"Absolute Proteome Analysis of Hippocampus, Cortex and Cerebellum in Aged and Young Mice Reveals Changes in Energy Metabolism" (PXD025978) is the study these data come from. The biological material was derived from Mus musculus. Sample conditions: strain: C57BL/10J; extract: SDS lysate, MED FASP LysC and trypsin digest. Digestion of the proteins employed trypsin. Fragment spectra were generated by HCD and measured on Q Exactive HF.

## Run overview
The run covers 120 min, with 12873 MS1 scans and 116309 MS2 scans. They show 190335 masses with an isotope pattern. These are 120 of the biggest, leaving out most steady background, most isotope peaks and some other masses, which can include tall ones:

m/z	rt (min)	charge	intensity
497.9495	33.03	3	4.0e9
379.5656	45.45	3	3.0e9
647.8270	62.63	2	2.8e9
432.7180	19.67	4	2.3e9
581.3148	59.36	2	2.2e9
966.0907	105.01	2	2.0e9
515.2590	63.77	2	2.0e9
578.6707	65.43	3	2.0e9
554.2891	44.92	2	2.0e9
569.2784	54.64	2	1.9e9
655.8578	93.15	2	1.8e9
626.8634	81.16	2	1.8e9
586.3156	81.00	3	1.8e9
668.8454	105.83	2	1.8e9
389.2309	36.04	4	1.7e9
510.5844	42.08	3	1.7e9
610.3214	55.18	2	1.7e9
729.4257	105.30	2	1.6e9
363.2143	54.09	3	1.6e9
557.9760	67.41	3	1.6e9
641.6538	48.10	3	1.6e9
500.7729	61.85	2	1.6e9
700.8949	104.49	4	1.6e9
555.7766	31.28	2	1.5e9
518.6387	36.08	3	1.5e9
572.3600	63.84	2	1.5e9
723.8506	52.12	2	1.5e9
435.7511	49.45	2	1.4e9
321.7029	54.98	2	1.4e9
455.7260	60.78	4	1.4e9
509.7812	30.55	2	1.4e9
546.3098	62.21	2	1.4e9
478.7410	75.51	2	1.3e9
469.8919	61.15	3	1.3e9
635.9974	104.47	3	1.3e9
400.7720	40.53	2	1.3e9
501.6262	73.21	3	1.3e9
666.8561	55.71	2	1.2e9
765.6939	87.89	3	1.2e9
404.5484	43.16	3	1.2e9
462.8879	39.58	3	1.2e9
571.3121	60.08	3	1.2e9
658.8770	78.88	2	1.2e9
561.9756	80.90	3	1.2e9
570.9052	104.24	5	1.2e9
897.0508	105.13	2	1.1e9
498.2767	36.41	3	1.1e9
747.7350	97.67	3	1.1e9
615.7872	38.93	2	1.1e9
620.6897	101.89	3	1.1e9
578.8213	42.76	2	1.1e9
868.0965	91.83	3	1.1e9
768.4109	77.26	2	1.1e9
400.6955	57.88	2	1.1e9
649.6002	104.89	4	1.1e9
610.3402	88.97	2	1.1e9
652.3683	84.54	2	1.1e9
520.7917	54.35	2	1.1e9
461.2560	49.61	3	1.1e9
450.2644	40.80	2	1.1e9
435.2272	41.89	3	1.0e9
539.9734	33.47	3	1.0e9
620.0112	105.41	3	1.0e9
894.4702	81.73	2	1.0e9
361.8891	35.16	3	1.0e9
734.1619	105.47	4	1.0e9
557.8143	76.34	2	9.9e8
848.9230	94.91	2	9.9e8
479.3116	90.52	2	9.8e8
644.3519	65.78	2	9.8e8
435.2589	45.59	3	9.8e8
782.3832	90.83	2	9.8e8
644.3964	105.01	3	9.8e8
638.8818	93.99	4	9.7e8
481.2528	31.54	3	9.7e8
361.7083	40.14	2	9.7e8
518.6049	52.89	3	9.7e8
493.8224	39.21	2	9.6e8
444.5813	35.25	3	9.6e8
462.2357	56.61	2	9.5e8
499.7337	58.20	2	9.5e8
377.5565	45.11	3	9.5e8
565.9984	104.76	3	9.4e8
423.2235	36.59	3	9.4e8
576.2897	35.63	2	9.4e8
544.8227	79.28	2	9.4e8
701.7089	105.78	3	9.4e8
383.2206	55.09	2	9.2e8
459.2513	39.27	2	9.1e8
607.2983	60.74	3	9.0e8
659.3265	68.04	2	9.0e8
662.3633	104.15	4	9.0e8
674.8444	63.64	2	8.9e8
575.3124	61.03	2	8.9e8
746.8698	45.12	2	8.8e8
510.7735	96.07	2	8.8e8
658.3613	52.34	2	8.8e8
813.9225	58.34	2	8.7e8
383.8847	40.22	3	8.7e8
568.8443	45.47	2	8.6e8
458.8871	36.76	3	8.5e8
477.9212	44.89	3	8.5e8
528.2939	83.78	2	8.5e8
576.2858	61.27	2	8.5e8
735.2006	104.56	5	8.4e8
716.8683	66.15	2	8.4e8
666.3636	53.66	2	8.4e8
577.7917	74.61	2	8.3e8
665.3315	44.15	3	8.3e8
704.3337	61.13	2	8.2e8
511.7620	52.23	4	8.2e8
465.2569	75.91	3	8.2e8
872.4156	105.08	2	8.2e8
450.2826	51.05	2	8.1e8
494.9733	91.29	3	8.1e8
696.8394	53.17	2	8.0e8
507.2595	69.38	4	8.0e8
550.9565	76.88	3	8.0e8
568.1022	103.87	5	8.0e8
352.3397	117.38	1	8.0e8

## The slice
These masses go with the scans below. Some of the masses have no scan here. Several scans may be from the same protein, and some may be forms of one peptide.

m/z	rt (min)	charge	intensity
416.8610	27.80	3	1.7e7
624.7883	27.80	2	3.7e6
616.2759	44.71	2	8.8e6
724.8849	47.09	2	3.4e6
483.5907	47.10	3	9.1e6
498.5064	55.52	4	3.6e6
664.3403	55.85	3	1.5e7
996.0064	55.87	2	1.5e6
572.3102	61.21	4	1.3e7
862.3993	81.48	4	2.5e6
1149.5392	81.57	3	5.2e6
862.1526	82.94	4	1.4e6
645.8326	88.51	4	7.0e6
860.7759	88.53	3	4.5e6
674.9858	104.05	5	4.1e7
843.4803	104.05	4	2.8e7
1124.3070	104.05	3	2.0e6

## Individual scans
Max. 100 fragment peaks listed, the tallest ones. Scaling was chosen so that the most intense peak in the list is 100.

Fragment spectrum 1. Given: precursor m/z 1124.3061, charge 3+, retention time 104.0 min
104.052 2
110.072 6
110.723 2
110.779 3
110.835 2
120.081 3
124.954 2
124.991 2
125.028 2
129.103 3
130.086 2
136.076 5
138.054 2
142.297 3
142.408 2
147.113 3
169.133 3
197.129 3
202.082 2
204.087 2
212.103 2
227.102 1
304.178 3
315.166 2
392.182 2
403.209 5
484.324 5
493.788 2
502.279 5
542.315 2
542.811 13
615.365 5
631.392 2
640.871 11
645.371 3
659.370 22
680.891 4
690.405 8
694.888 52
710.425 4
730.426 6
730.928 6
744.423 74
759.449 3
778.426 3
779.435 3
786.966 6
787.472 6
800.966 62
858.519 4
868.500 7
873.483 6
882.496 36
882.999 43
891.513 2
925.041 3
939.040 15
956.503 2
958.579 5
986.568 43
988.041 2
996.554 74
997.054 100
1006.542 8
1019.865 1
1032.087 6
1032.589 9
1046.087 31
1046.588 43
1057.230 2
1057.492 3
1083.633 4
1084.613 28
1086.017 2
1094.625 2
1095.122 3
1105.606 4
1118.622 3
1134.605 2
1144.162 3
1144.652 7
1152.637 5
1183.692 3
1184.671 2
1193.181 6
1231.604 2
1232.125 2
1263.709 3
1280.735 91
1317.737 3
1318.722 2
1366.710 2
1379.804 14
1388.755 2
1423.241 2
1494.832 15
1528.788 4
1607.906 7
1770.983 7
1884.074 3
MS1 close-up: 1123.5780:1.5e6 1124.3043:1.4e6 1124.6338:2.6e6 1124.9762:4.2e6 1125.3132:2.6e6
Peak identities:
ion	m/z
y1+ +K	147.113
y5+	631.392
y6+ +Q	759.449
y7+ +V	858.519
y9+ +PE	1084.613
y9++	542.811
y10+ +V	1183.692
y11+ +P	1280.735
y11++	640.871
y12+ +V	1379.804
y12++	690.405
y13+ +D	1494.832
y14+ +I	1607.906
y15+ +Y	1770.983
y16+ +I	1884.074
y20++	1144.652
y21++ +P	1193.181
b4+	484.324
b6+ +PE	710.425
b7+ +Y	873.483
b8+ +L	986.568
b8++	493.788
b9+ +P	1083.633
b9++	542.315
b11+ +PH	1317.737
b11++	659.370
b12++ +A	694.888
b13++ +V	744.423
b14++ +I	800.966
b15++ +Y	882.496
b16++ +I	939.040
b17++ +D	996.554
b18++ +V	1046.087
b19++ +P	1094.625
y1-H2O+	129.103
y1-NH3+	130.086
y11-NH3+	1263.709
b17-NH3++	988.041
a8+	958.579
parent-NH3+++	1118.622
internal VP-CO	169.133
internal VP	197.129
internal PE	227.102
internal VQS	315.166
internal YID	392.182
internal PPHA	403.209
internal PPHAV	502.279
internal PPHAVI	615.365
H immonium	110.072
Y immonium	136.076
b15++ isotope	882.999
b17++ isotope	997.054
b18++ isotope	1046.588
b19++ isotope	1095.122
Top candidate: RLTLPEYLPPHAVIYIDVPVPEVQSRIQK (0.99)
Source protein: NADH dehydrogenase [ubiquinone] 1 alpha subcomplex subunit 10, mitochondrial (Ndufa10, Q99LC3)

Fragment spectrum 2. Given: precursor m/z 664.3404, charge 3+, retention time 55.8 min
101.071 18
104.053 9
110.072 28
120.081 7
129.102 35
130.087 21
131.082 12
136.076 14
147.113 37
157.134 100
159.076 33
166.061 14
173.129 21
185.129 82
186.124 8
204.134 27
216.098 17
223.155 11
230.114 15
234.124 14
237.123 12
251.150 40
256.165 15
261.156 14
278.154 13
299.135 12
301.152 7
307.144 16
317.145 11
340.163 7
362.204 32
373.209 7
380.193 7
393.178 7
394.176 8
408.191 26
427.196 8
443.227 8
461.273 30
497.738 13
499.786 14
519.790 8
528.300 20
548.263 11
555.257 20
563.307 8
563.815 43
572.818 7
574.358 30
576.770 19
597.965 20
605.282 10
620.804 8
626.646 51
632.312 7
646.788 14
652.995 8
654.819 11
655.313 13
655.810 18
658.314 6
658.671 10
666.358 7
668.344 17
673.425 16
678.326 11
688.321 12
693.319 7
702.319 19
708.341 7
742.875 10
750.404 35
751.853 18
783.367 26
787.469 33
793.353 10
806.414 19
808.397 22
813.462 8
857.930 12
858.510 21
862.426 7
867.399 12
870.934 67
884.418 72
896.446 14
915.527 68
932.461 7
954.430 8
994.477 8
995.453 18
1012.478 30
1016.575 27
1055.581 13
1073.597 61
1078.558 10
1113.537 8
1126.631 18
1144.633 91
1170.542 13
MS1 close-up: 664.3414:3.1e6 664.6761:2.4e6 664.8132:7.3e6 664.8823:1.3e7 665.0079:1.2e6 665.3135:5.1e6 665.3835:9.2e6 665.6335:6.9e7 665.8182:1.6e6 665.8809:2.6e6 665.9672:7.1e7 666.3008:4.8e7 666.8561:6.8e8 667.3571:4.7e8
Peak identities:
ion	m/z
y1+ +K	147.113
y2+ +G	204.134
y4+ +CS	394.176
y7+ +GNI	678.326
y8+ +D	793.353
y15++	806.414
y16++ +E	870.934
y17+++ +H	626.646
b2+ +LH	251.150
b3+ +E	380.193
b13++	742.875
y1-H2O+	129.102
y1-NH3+	130.087
y2-H2O+	186.124
y16-NH3++	862.426
a2+	223.155
H immonium	110.072
Y immonium	136.076
Top candidate: LHEYSRVITVDGNICSGK (0.98)
Source protein: NADH dehydrogenase [ubiquinone] 1 alpha subcomplex subunit 10, mitochondrial (Ndufa10, Q99LC3)
Probably co-isolated: AIAGTGANVIVTGGK, charge 2, m/z 664.88; its peaks: b2+ 185.129, b3+ 256.165, y3+ 261.156, y4+ 362.204, y5+ 461.273, y6+ 574.358, y7+ 673.425, y8+ 787.469, y9+ 858.510, y10+ 915.527, y11+ 1016.575, y12+ 1073.597, y13+ 1144.633

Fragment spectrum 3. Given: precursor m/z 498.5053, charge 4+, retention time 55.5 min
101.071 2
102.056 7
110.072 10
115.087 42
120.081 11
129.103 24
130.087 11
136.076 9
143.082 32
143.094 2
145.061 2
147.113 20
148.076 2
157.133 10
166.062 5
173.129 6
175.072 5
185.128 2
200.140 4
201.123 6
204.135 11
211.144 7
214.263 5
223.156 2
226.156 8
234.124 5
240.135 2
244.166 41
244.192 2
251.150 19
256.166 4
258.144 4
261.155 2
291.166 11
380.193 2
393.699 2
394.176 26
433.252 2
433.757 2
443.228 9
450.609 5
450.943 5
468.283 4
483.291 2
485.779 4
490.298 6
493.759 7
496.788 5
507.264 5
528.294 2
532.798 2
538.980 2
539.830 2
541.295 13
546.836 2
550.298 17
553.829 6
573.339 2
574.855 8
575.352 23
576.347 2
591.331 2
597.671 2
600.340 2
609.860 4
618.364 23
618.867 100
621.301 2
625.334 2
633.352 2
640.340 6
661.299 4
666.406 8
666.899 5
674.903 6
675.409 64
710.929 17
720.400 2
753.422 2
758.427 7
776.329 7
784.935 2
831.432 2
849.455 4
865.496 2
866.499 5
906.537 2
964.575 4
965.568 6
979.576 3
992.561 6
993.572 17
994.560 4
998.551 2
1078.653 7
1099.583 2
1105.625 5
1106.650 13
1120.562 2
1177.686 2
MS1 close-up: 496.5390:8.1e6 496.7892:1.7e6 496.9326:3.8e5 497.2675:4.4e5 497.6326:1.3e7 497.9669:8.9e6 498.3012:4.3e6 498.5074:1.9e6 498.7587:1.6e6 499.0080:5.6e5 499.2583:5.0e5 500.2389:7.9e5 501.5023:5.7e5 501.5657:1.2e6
Same neutral mass as scan 2, at another charge and at about the same time. Shared peaks include scan 2's b2+, b3+, y1+, y2+ and y4+.
Peak identities:
ion	m/z
y1+ +K	147.113
y2+ +G	204.135
y3+ +S	291.166
y4+ +C	394.176
y5+ +I	507.264
y6+ +N	621.301
b2+ +LH	251.150
b3+ +E	380.193
b6++ +YSR	393.699
b7++ +V	443.228
b8+ +I	998.551
b9+ +T	1099.583
b9++	550.298
y1-H2O+	129.103
y1-NH3+	130.087
y7-NH3+	661.299
y8-NH3+	776.329
b9-H2O++	541.295
a2+	223.156
E immonium	102.056
H immonium	110.072
Y immonium	136.076
Top candidate: LHEYSRVITVDGNICSGK (0.99)
Source protein: NADH dehydrogenase [ubiquinone] 1 alpha subcomplex subunit 10, mitochondrial (Ndufa10, Q99LC3)

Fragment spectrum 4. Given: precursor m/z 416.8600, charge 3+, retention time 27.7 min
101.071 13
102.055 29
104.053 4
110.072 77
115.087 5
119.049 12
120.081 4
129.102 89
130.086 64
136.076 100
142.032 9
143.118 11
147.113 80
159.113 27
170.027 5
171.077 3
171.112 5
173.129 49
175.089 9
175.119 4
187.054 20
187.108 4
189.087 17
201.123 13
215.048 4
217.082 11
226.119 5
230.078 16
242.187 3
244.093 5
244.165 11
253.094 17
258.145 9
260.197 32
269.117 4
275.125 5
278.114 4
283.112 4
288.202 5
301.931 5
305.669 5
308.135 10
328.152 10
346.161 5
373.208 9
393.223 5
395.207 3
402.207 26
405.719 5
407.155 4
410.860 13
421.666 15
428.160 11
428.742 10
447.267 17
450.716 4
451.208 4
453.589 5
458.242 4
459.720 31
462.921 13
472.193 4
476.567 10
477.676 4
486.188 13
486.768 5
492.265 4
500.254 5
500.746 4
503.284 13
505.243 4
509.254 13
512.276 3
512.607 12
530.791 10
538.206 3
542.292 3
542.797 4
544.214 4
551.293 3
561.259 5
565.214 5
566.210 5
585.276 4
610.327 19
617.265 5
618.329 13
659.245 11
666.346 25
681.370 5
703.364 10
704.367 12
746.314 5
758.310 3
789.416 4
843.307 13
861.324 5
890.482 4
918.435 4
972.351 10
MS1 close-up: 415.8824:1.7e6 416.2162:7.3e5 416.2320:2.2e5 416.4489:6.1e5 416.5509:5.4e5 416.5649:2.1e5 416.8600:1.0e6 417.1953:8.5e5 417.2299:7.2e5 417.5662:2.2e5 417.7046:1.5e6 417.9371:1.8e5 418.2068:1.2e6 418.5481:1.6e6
Peak identities:
ion	m/z
y1+ +K	147.113
y2+ +I	260.197
y4+ +NE	503.284
y5+ +Y	666.346
y6++ +H	402.207
y7+ +D	918.435
y7++	459.720
y8++ +V	509.254
y1-H2O+	129.102
y1-NH3+	130.086
y2-H2O+	242.187
y7-H2O++	450.716
y7-NH3++	451.208
y8-H2O++	500.254
y8-NH3++	500.746
b2-NH3+	215.048
b4-H2O+	428.160
b5-H2O+	565.214
b5-H2O++	283.112
b7-NH3+	843.307
b7-H2O++	421.666
b8-NH3+	972.351
b8-H2O++	486.188
a1+	101.071
parent-H2O+++	410.860
internal NE	244.093
internal DH	253.094
internal YN	278.114
internal YNE	407.155
internal HYNE	544.214
E immonium	102.055
H immonium	110.072
Y immonium	136.076
Top candidate: QCVDHYNEIK (0.99)
Source protein: NADH dehydrogenase [ubiquinone] 1 alpha subcomplex subunit 10, mitochondrial (Ndufa10, Q99LC3)

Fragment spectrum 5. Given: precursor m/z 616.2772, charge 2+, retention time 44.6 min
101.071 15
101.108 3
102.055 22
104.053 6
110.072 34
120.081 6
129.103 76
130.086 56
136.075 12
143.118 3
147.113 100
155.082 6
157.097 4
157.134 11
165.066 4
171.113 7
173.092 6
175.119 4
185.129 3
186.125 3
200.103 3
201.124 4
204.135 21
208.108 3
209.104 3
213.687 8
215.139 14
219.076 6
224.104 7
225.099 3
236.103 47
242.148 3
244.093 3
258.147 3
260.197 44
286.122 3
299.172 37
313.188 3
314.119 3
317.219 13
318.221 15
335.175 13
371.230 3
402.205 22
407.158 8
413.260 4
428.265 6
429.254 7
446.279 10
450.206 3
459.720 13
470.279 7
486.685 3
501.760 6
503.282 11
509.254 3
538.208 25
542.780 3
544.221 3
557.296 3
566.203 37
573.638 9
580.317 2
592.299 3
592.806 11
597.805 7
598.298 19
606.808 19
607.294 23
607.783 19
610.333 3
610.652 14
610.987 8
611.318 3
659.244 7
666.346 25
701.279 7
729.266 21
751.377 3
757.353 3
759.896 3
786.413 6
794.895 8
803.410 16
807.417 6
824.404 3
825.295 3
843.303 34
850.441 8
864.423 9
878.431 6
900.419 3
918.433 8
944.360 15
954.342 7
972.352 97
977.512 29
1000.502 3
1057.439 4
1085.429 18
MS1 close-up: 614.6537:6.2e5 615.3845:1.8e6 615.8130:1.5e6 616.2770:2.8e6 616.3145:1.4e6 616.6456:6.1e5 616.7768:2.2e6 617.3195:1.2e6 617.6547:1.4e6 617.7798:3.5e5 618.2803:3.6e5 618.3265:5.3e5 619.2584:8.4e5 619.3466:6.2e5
Against scan 4, the neutral mass is about 17.02 Da lighter. The peaks in common include that scan's y1+, y2+, y4+, y5+, y6++, y7+, y7++ and y8++.
Peak identities:
ion	m/z
y1+ +K	147.113
y2+ +I	260.197
y4+ +NE	503.282
y5+ +Y	666.346
y6+ +H	803.410
y6++	402.205
y7+ +D	918.433
y7++	459.720
y8++ +V	509.254
b3+ +(-17.03)-QCV	314.119
b5+ +DH	566.203
b6+ +Y	729.266
b7+ +N	843.303
b8+ +E	972.352
b8++	486.685
b9+ +I	1085.429
y1-H2O+	129.103
y1-NH3+	130.086
y3-H2O+	371.230
y7-H2O+	900.419
b7-H2O+	825.295
b8-H2O+	954.342
a3+	286.122
a5+	538.208
a8+	944.360
a9+	1057.439
internal NE	244.093
internal YNE	407.158
Q immonium	101.071
K immonium	101.108
E immonium	102.055
H immonium	110.072
Y immonium	136.075
Top candidate: (-17.03)-QCVDHYNEIK (0.99)
Source protein: NADH dehydrogenase [ubiquinone] 1 alpha subcomplex subunit 10, mitochondrial (Ndufa10, Q99LC3)

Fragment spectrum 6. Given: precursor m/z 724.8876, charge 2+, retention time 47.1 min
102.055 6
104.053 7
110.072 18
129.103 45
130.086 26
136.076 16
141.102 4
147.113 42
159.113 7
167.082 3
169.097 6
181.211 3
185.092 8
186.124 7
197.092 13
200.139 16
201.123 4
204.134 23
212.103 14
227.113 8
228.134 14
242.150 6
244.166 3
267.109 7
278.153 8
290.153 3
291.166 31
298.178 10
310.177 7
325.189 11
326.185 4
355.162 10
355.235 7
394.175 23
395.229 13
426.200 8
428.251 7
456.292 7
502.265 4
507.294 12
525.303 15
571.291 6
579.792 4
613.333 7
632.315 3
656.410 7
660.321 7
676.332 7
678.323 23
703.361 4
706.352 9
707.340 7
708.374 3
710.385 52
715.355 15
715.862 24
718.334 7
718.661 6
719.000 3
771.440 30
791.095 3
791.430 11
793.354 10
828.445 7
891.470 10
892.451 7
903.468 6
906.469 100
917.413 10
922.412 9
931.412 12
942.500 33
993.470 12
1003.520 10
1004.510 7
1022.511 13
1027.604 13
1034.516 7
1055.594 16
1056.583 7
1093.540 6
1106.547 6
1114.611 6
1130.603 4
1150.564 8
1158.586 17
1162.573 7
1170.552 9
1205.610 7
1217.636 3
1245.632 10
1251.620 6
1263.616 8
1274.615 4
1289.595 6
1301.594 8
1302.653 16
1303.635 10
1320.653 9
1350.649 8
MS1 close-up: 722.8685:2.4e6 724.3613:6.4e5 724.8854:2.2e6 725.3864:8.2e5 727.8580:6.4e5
Relative to scan 3, this peptide measures about 542.23 Da lighter. Recurring here: that scan's y1+, y2+, y3+ and y4+.
Peak identities:
ion	m/z
y1+ +K	147.113
y2+ +G	204.134
y3+ +S	291.166
y4+ +C	394.175
y7+ +GNI	678.323
y8+ +D	793.354
y10+ +TV	993.470
y11+ +I	1106.547
y12+ +V	1205.610
b4+	456.292
b6+ +TV	656.410
b7+ +D	771.440
b8+ +G	828.445
b9+ +N	942.500
b10+ +I	1055.594
b11+ +C	1158.586
b11++	579.792
b12+ +S	1245.632
b13+ +G	1302.653
y1-H2O+	129.103
y1-NH3+	130.086
y2-H2O+	186.124
y7-H2O+	660.321
b2-NH3+	227.113
b3-NH3+	326.185
b11-NH3++	571.291
a11+	1130.603
a12+	1217.636
parent-H2O++	715.862
Top candidate: SRVITVDGNICSGK (0.90)
Source protein: NADH dehydrogenase [ubiquinone] 1 alpha subcomplex subunit 10, mitochondrial (Ndufa10, Q99LC3)

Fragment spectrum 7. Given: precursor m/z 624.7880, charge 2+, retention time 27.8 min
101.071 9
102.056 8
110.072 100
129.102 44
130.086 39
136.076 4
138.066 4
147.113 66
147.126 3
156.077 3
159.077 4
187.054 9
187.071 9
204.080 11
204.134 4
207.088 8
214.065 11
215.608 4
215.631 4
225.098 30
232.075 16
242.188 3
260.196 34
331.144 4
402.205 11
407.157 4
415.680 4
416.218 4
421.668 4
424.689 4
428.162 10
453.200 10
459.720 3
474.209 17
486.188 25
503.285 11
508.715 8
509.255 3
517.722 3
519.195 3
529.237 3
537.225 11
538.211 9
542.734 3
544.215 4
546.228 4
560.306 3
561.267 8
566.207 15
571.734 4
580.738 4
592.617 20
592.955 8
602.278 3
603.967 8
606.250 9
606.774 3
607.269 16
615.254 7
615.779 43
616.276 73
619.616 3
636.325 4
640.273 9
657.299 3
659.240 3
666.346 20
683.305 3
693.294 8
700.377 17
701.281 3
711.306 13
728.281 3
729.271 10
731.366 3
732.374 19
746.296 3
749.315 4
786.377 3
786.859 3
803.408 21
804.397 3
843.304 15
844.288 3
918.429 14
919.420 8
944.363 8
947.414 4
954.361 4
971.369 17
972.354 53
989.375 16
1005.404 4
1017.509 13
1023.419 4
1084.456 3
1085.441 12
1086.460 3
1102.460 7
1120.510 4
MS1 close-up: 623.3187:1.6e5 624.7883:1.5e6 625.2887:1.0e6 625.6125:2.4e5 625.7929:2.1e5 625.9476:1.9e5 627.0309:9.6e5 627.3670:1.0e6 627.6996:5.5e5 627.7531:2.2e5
The same neutral mass as scan 4, at another charge and at about the same time. Recurring here: scan 4's y1+, y2+, y4+, y5+, y6++, y7+, y7++ and y8++.
Peak identities:
ion	m/z
y1+ +K	147.113
y2+ +I	260.196
y4+ +NE	503.285
y5+ +Y	666.346
y6+ +H	803.408
y6++	402.205
y7+ +D	918.429
y7++	459.720
y8+ +V	1017.509
y8++	509.255
y9+ +C	1120.510
b2+ +QC	232.075
b3+ +V	331.144
b6+ +DHY	746.296
b8+ +NE	989.375
b9+ +I	1102.460
y1-H2O+	129.102
y1-NH3+	130.086
y2-H2O+	242.188
y6-NH3+	786.377
b2-H2O+	214.065
b4-H2O+	428.162
b5-NH3+	566.207
b6-H2O+	728.281
b6-NH3+	729.271
b7-NH3+	843.304
b7-H2O++	421.668
b8-H2O+	971.369
b8-NH3+	972.354
b8-H2O++	486.188
b9-H2O+	1084.456
b9-NH3+	1085.441
b9-H2O++	542.734
a1+	101.071
a2+	204.080
parent-H2O++	615.779
parent-NH3++	616.276
internal YNE	407.157
internal HYNE	544.215
E immonium	102.056
H immonium	110.072
Y immonium	136.076
Top candidate: QCVDHYNEIK (0.99)
Source protein: NADH dehydrogenase [ubiquinone] 1 alpha subcomplex subunit 10, mitochondrial (Ndufa10, Q99LC3)

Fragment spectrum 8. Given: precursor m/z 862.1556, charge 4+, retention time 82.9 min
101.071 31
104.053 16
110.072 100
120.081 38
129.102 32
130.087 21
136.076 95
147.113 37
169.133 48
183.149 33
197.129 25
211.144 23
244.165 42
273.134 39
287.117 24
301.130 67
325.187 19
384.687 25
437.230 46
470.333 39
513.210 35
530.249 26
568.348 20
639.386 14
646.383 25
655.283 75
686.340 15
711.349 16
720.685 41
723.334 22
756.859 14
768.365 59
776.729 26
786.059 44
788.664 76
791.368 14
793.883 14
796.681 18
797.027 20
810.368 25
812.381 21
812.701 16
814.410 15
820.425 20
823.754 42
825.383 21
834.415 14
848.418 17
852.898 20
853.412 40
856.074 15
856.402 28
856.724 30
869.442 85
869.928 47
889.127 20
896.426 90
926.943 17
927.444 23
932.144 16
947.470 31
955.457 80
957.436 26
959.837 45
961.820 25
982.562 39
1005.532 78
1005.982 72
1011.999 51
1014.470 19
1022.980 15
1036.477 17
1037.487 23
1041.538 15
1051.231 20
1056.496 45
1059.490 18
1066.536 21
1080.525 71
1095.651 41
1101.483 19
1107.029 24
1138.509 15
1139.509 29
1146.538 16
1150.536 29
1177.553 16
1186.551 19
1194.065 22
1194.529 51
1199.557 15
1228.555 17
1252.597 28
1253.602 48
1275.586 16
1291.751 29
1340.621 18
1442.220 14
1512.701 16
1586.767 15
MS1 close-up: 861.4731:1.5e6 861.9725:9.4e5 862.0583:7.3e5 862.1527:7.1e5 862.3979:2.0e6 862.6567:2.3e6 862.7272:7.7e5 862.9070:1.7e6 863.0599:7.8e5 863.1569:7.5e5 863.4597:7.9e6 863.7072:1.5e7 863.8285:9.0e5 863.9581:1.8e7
Peak identities:
ion	m/z
y1+ +K	147.113
y7+	723.334
y8+ +S	810.368
y9+ +F	957.436
y11+ +IE	1199.557
y16++	869.442
y17++ +D	926.943
y18++ +G	955.457
y19++ +T	1005.982
y20++ +T	1056.496
y21++ +T	1107.029
y22++ +S	1150.536
y23++ +S	1194.065
y24++ +Y	1275.586
b2+ +HY	301.130
b6+	655.283
b7+ +I	768.365
b7++	384.687
b8+ +Q	896.426
b9+ +Y	1059.490
b9++	530.249
b10+ +S	1146.538
b20+++	711.349
b26+++	927.444
y1-H2O+	129.102
y1-NH3+	130.087
a2+	273.134
Q immonium	101.071
H immonium	110.072
F immonium	120.081
Y immonium	136.076
Top candidate: HYPEAGIQYSSTTTGDGRPLDIEFSGSCSLEK (0.99)
Source protein: NADH dehydrogenase [ubiquinone] 1 alpha subcomplex subunit 10, mitochondrial (Ndufa10, Q99LC3)

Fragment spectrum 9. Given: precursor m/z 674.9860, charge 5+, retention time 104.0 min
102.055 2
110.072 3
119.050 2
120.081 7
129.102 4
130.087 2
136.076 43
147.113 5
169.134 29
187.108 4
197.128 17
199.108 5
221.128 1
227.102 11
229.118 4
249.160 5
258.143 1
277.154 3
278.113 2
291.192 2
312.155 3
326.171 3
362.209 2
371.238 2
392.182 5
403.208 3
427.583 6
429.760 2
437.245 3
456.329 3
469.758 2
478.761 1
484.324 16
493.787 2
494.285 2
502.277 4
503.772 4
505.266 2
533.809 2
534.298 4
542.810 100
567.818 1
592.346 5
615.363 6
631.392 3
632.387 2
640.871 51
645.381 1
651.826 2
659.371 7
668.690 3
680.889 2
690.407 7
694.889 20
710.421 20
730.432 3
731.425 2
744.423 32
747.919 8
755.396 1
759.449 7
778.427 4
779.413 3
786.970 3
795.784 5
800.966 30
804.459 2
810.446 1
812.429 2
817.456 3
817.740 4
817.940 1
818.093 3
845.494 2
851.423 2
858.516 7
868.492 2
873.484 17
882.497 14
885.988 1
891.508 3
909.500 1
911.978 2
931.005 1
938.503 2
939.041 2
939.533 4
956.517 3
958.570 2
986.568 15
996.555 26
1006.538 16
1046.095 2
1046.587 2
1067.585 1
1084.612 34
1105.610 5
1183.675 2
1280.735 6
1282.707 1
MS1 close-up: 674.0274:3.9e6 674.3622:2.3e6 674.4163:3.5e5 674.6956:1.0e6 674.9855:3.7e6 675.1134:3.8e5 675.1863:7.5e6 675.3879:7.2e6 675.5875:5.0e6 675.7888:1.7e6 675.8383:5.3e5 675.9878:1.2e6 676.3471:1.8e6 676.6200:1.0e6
Same neutral mass as scan 1, in a different charge state and at about the same time. Recurring here: that scan's y6+, y7+, y9+, y9++, y10+, y11+, y11++ and y12++.
Peak identities:
ion	m/z
y1+ +K	147.113
y5+	631.392
y6+ +Q	759.449
y7+ +V	858.516
y7++	429.760
y8++ +E	494.285
y9+ +P	1084.612
y9++	542.810
y9+++	362.209
y10+ +V	1183.675
y10++	592.346
y11+ +P	1280.735
y11++	640.871
y11+++	427.583
y12++ +V	690.407
y13++ +D	747.919
y14++ +I	804.459
y15++ +Y	885.988
y21+++	795.784
b3+ +RLT	371.238
b4+ +L	484.324
b5++ +P	291.192
b6+ +E	710.421
b7+ +Y	873.484
b7++	437.245
b8+ +L	986.568
b8++	493.787
b11++ +PPH	659.371
b12++ +A	694.889
b13++ +V	744.423
b14++ +I	800.966
b15++ +Y	882.497
b16++ +I	939.041
b17++ +D	996.555
b18++ +V	1046.095
y1-H2O+	129.102
y1-NH3+	130.087
y2-NH3+	258.143
y9-NH3+	1067.585
y9-NH3++	534.298
a4+	456.329
a7+	845.494
a8+	958.570
internal VP-CO	169.134
internal VP	197.128
internal PE-CO	199.108
internal PE	227.102
internal ID	229.118
internal YL-CO	249.160
internal YL	277.154
internal DVP	312.155
internal VPE	326.171
internal YID	392.182
internal PPHA	403.208
internal PPHAV	502.277
internal IYID	505.266
internal PPHAVI	615.363
E immonium	102.055
H immonium	110.072
Y immonium	136.076
b18++ isotope	1046.587
Top candidate: RLTLPEYLPPHAVIYIDVPVPEVQSRIQK (0.99)
Source protein: NADH dehydrogenase [ubiquinone] 1 alpha subcomplex subunit 10, mitochondrial (Ndufa10, Q99LC3)

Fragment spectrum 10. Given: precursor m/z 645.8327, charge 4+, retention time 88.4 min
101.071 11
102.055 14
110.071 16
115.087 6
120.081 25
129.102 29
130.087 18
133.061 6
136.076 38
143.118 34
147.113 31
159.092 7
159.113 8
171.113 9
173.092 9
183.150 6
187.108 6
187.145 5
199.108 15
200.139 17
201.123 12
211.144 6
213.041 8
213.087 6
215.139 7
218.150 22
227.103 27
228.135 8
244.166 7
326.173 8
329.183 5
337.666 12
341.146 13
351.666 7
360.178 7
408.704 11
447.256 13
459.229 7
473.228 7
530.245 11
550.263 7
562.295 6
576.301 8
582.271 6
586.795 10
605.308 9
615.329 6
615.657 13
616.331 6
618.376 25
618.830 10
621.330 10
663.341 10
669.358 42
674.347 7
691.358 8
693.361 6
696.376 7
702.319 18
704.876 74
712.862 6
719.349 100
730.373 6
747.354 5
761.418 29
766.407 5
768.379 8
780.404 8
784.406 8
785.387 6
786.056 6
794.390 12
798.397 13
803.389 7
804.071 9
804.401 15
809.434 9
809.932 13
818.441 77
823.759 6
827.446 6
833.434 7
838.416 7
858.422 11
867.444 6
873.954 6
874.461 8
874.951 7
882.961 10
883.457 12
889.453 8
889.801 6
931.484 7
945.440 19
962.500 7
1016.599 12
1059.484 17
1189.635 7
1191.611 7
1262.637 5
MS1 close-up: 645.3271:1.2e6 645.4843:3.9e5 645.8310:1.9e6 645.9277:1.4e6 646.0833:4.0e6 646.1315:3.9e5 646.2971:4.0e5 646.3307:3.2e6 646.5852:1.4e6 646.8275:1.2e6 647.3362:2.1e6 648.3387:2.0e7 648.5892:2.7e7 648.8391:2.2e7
Peak identities:
ion	m/z
y1+ +K	147.113
y2+ +A	218.150
y4+ +TQ	447.256
y5+ +E	576.301
y9++	562.295
y10++ +L	618.830
y11++ +T	669.358
y12++ +A	704.876
y13++ +L	761.418
y14++ +N	818.441
y15++ +E	882.961
y16++ +P	931.484
y16+++	621.330
y20+++	804.071
b2+ +GI	171.113
b5+ +DRY	605.308
b6+ +N	719.349
b6++	360.178
b7++ +P	408.704
b8+ +E	945.440
b8++	473.228
b9+ +N	1059.484
b9++	530.245
b10++ +L	586.795
y1-H2O+	129.102
y1-NH3+	130.087
y2-H2O+	200.139
y2-NH3+	201.123
y3-NH3+	329.183
y14-H2O++	809.434
y14-NH3++	809.932
y15-H2O++	873.954
b6-NH3+	702.319
b6-NH3++	351.666
b7-H2O+	798.397
b14-NH3++	785.387
a2+	143.118
a6+	691.358
internal AT	173.092
internal TL-CO	187.145
internal PE-CO	199.108
internal TL	215.139
internal PE	227.103
internal NL	228.135
internal NPE	341.146
Q immonium	101.071
E immonium	102.055
Y immonium	136.076
y20+++ isotope	804.401
y15-H2O++ isotope	874.461
y15++ isotope	883.457
Top candidate: GIDRYNPENLATLERYVETQAK (0.99)
Source protein: Eukaryotic translation initiation factor 3 subunit K (Eif3k, Q9DBZ5)

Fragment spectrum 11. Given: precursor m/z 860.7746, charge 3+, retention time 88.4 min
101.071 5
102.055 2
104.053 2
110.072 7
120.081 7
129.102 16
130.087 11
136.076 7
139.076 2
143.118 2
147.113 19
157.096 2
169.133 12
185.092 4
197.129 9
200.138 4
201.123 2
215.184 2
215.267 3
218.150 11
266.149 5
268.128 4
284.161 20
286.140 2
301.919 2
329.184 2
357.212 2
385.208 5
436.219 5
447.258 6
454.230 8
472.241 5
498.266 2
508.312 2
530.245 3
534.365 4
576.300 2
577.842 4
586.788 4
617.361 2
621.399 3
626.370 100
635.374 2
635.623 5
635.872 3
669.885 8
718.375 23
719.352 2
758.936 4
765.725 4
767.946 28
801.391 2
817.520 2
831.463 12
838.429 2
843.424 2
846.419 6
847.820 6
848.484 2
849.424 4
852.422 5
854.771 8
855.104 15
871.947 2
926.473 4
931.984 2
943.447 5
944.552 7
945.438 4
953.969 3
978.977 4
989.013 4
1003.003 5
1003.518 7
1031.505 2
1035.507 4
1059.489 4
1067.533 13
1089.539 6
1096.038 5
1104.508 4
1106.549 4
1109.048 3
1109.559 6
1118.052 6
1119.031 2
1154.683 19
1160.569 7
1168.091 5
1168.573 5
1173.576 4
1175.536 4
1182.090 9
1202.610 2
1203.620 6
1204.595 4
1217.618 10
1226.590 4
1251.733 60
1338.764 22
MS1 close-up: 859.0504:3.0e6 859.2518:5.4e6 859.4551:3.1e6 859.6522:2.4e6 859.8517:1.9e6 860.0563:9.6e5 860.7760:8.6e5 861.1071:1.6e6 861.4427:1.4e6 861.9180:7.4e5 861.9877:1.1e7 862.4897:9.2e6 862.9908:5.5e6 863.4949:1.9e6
Same neutral mass as scan 10, at another charge and at about the same time. Shared peaks include that scan's b8+, b9+, b9++, b10++, y1+, y2+, y4+ and y5+.
Peak identities:
ion	m/z
y1+ +K	147.113
y2+ +A	218.150
y4+ +TQ	447.258
y5+ +E	576.300
y7+ +YV	838.429
y19+++	765.725
b3+ +GID	286.140
b6+ +RYN	719.352
b8+ +PE	945.438
b9+ +N	1059.489
b9++	530.245
b10++ +L	586.788
b15++	871.947
b17++ +YV	1003.003
b18++ +E	1067.533
b19++ +T	1118.052
b20++ +Q	1182.090
b21++ +A	1217.618
y1-H2O+	129.102
y1-NH3+	130.087
y2-H2O+	200.138
y2-NH3+	201.123
y3-NH3+	329.184
y9-NH3+	1106.549
b3-H2O+	268.128
b11-NH3+	1226.590
b19-H2O++	1109.048
b19-NH3++	1109.559
b20-NH3++	1173.576
a2+	143.118
parent-H2O+++	854.771
parent-NH3+++	855.104
internal PENL	454.230
Q immonium	101.071
E immonium	102.055
Y immonium	136.076
Top candidate: GIDRYNPENLATLERYVETQAK (0.99)
Source protein: Eukaryotic translation initiation factor 3 subunit K (Eif3k, Q9DBZ5)

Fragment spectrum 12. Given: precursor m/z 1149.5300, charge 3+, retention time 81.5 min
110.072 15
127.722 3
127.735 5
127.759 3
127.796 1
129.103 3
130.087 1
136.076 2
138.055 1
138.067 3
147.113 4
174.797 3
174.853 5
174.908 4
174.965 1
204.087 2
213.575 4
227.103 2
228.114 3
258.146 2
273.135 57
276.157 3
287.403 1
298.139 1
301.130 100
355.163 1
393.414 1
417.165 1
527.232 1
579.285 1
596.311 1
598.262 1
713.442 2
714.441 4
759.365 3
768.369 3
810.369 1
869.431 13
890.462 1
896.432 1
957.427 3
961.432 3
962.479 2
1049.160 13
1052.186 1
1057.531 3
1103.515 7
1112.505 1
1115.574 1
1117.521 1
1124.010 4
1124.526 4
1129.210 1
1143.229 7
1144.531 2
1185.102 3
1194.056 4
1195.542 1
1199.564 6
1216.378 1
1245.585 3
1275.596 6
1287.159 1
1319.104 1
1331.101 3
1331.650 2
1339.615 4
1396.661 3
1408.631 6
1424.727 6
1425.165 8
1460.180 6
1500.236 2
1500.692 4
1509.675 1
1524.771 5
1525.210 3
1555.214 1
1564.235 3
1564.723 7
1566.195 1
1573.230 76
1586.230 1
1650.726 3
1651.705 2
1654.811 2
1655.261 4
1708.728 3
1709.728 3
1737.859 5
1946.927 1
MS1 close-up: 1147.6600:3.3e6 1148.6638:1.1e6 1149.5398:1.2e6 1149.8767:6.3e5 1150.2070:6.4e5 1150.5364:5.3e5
Against scan 8, the neutral mass is about 0.97 Da heavier. Shared peaks include that scan's b7+, y1+, y8+, y9+, y11+, y16++, y23++ and y24++.
Peak identities:
ion	m/z
y1+ +K	147.113
y2+ +E	276.157
y5+ +CSL	579.285
y8+ +SGS	810.369
y9+ +F	957.427
y11+ +IE	1199.564
y16+	1737.859
y16++	869.431
y23++	1194.056
y24++ +Y	1275.596
y26++ +IQ(+0.98)	1396.661
y27++ +G	1425.165
y29++ +EA	1525.210
y31++ +YP	1655.261
b2+ +HY	301.130
b4+ +PE	527.232
b5+ +A	598.262
b7+ +GI	768.369
b16+	1709.728
b21++	1124.526
b23++ +IE	1245.585
b24++ +F	1319.104
b30++	1586.230
b31++ +E	1650.726
y1-H2O+	129.103
y1-NH3+	130.087
y2-H2O+	258.146
y25-H2O++	1331.101
y30-H2O++	1564.723
a2+	273.135
internal PE	227.103
internal PEA	298.139
internal PEAG	355.163
H immonium	110.072
Y immonium	136.076
Top candidate: HYPEAGIQ(+0.98)YSSTTTGDGRPLDIEFSGSCSLEK (0.90)
Source protein: NADH dehydrogenase [ubiquinone] 1 alpha subcomplex subunit 10, mitochondrial (Ndufa10, Q99LC3)

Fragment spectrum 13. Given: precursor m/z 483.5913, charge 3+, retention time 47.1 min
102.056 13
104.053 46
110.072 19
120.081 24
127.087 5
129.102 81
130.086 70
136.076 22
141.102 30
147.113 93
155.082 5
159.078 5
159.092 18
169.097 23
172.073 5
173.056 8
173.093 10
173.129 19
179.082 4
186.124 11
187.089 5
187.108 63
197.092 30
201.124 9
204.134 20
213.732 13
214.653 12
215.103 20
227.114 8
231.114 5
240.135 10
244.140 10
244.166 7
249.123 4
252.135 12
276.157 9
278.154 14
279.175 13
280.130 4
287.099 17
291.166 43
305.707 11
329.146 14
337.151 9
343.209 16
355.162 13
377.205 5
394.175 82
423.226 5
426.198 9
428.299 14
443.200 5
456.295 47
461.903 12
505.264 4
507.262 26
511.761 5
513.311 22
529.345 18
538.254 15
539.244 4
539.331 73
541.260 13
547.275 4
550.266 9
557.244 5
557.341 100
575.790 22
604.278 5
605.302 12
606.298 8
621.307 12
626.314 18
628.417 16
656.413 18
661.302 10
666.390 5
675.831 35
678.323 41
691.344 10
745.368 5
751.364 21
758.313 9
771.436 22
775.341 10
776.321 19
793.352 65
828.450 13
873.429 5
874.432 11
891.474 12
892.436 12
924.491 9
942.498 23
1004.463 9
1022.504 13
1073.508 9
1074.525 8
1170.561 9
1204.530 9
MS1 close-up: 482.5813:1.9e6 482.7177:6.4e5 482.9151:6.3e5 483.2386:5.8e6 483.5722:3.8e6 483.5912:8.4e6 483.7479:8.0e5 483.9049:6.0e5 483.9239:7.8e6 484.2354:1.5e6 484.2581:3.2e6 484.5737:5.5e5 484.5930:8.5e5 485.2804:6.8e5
The same neutral mass as scan 6, in a different charge state and at about the same time. Shared peaks include that scan's b8+, b9+, y1+, y2+, y3+, y4+, y7+ and y8+.
Peak identities:
ion	m/z
y1+ +K	147.113
y2+ +G	204.134
y3+ +S	291.166
y4+ +C	394.175
y5+ +I	507.262
y6+ +N	621.307
y7+ +G	678.323
y8+ +D	793.352
b2+ +SR	244.140
b3+ +V	343.209
b4+ +I	456.295
b5+ +T	557.341
b5++	279.175
b6+ +V	656.413
b7+ +D	771.436
b8+ +G	828.450
b9+ +N	942.498
y1-H2O+	129.102
y1-NH3+	130.086
y2-H2O+	186.124
y2-NH3+	187.108
y6-NH3+	604.278
y7-NH3+	661.302
y8-H2O+	775.341
y8-NH3+	776.321
b2-NH3+	227.114
b5-H2O+	539.331
b9-H2O+	924.491
a4+	428.299
a5+	529.345
a6+	628.417
internal GN	172.073
internal DG	173.056
internal TV-CO	173.129
internal TV	201.124
internal VD	215.103
internal DGN	287.099
Top candidate: SRVITVDGNICSGK (0.99)
Source protein: NADH dehydrogenase [ubiquinone] 1 alpha subcomplex subunit 10, mitochondrial (Ndufa10, Q99LC3)

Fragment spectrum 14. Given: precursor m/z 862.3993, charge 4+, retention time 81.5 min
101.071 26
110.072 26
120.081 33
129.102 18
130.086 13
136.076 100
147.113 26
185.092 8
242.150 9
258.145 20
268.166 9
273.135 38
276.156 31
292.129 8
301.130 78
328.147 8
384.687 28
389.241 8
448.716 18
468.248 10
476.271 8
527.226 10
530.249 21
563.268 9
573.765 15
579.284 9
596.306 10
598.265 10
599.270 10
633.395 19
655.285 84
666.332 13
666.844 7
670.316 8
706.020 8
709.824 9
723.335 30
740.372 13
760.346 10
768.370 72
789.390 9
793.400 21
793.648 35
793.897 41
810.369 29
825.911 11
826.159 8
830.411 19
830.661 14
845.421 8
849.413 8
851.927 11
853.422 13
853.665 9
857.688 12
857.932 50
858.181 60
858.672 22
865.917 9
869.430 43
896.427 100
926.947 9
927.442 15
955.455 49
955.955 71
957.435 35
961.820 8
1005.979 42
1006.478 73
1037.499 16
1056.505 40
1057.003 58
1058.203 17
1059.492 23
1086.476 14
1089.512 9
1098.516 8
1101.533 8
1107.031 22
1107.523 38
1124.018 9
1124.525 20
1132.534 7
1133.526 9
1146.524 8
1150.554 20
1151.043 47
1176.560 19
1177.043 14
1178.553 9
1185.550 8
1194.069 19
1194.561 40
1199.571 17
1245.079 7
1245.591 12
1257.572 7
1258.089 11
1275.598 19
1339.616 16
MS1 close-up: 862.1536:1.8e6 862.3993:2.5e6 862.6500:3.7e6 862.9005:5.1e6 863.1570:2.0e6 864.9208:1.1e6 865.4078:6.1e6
Peak identities:
ion	m/z
y1+ +K	147.113
y2+ +E	276.156
y3+ +L	389.241
y4+ +S	476.271
y5+ +C	579.284
y7+ +GS	723.335
y8+ +S	810.369
y9+ +F	957.435
y10+ +E	1086.476
y11+ +I	1199.571
y16++	869.430
y17++ +D	926.947
y18++ +G	955.455
y19++ +T	1005.979
y20++ +T	1056.505
y21++ +T	1107.031
y22++ +S	1150.554
y23++ +S	1194.069
y24++ +Y	1275.598
y25++ +Q	1339.616
b2+ +HY	301.130
b4+ +PE	527.226
b5+ +A	598.265
b6+ +G	655.285
b6++	328.147
b7+ +I	768.370
b7++	384.687
b8+ +Q	896.427
b8++	448.716
b9+ +Y	1059.492
b9++	530.249
b10+ +S	1146.524
b10++	573.765
b21++	1124.018
b23++ +IE	1245.079
b26+++ +FSG	927.442
y1-H2O+	129.102
y1-NH3+	130.086
y2-H2O+	258.145
y21-NH3++	1098.516
y23-NH3++	1185.550
b13-NH3++	709.824
b14-NH3++	760.346
a2+	273.135
a7+	740.372
internal IQ	242.150
internal QY	292.129
internal PEAGI	468.248
internal PEAGIQ	596.306
Q immonium	101.071
H immonium	110.072
F immonium	120.081
Y immonium	136.076
b5+ isotope	599.270
y18++ isotope	955.955
y19++ isotope	1006.478
y20++ isotope	1057.003
y21++ isotope	1107.523
b21++ isotope	1124.525
y23++ isotope	1194.561
b23++ isotope	1245.591
Top candidate: HYPEAGIQYSSTTTGDGRPLDIEFSGSCSLEK via the M+1 peak (0.90)
Source protein: NADH dehydrogenase [ubiquinone] 1 alpha subcomplex subunit 10, mitochondrial (Ndufa10, Q99LC3)

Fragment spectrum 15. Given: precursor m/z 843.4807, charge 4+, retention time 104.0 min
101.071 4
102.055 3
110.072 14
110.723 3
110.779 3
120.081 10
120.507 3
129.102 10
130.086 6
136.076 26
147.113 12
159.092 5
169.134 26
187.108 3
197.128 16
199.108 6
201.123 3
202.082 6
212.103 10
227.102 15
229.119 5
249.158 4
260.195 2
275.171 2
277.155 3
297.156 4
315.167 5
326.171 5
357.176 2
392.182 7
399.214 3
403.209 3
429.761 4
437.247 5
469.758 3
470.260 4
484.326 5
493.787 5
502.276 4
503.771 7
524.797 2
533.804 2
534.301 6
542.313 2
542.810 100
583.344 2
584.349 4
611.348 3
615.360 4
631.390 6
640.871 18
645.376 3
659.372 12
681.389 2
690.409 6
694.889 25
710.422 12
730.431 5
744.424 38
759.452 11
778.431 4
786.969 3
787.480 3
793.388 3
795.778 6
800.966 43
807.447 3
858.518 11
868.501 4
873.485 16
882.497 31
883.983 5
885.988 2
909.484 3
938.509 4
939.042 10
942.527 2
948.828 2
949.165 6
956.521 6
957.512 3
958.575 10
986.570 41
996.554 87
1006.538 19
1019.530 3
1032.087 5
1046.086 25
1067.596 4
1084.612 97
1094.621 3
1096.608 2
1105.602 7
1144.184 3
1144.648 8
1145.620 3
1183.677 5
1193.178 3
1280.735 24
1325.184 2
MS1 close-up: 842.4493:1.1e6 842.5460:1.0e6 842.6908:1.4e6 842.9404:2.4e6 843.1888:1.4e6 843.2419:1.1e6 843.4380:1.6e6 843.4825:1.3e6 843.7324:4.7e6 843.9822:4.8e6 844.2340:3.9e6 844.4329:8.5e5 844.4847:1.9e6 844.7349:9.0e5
Same neutral mass as scan 9, at another charge and at about the same time. Recurring here: scan 9's y9+, y9++, y10+, y11+, y11++, y12++, y15++ and y21+++.
Peak identities:
ion	m/z
y1+ +K	147.113
y2+ +Q	275.171
y5+ +SRI	631.390
y6+ +Q	759.452
y7+ +V	858.518
y7++	429.761
y9+ +PE	1084.612
y9++	542.810
y10+ +V	1183.677
y11+ +P	1280.735
y11++	640.871
y12++ +V	690.409
y15++ +YID	885.988
y16++ +I	942.527
y20++	1144.648
y21++ +P	1193.178
y21+++	795.778
b4+	484.326
b6+ +PE	710.422
b7+ +Y	873.485
b7++	437.247
b8+ +L	986.570
b8++	493.787
b9++ +P	542.313
b11++ +PH	659.372
b12++ +A	694.889
b13++ +V	744.424
b14++ +I	800.966
b15++ +Y	882.497
b16++ +I	939.042
b17++ +D	996.554
b18++ +V	1046.086
b19++ +P	1094.621
y1-H2O+	129.102
y1-NH3+	130.086
y9-NH3+	1067.596
y9-NH3++	534.301
y10-H2O++	583.344
b9-NH3++	533.804
a8+	958.575
internal VP-CO	169.134
internal VP	197.128
internal PE-CO	199.108
internal ID-CO	201.123
internal PE	227.102
internal ID	229.119
internal YL-CO	249.158
internal YL	277.155
internal VQS-H2O	297.156
internal VQS	315.167
internal VPE	326.171
internal EVQ	357.176
internal YID	392.182
internal PPHA	403.209
internal PPHAV	502.276
internal PPHAVI	615.360
Q immonium	101.071
E immonium	102.055
H immonium	110.072
Y immonium	136.076
Top candidate: RLTLPEYLPPHAVIYIDVPVPEVQSRIQK (0.99)
Source protein: NADH dehydrogenase [ubiquinone] 1 alpha subcomplex subunit 10, mitochondrial (Ndufa10, Q99LC3)

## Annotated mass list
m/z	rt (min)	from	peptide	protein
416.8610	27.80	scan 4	QCVDHYNEIK	Ndufa10
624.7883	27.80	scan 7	QCVDHYNEIK	Ndufa10
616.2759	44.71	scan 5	(-17.03)-QCVDHYNEIK	Ndufa10
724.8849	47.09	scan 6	SRVITVDGNICSGK	Ndufa10
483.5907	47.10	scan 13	SRVITVDGNICSGK	Ndufa10
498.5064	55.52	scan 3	LHEYSRVITVDGNICSGK	Ndufa10
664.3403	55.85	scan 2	LHEYSRVITVDGNICSGK	Ndufa10
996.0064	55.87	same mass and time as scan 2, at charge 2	LHEYSRVITVDGNICSGK	Ndufa10
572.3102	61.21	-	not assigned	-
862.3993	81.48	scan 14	HYPEAGIQYSSTTTGDGRPLDIEFSGSCSLEK via the M+1 peak	Ndufa10
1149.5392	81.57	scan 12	HYPEAGIQ(+0.98)YSSTTTGDGRPLDIEFSGSCSLEK	Ndufa10
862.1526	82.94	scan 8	HYPEAGIQYSSTTTGDGRPLDIEFSGSCSLEK	Ndufa10
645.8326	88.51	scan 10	GIDRYNPENLATLERYVETQAK	Eif3k
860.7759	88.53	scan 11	GIDRYNPENLATLERYVETQAK	Eif3k
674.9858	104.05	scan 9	RLTLPEYLPPHAVIYIDVPVPEVQSRIQK	Ndufa10
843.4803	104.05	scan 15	RLTLPEYLPPHAVIYIDVPVPEVQSRIQK	Ndufa10
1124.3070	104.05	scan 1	RLTLPEYLPPHAVIYIDVPVPEVQSRIQK	Ndufa10

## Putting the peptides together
- Scans 1, 2, 3, 4, 5, 6, 7, 8, 9, 12, 13, 14 and 15: 5 peptides of NADH dehydrogenase [ubiquinone] 1 alpha subcomplex subunit 10, mitochondrial (Ndufa10, Q99LC3). These scans cover residues 53-70, 85-116 and 182-220 of its 355 residues.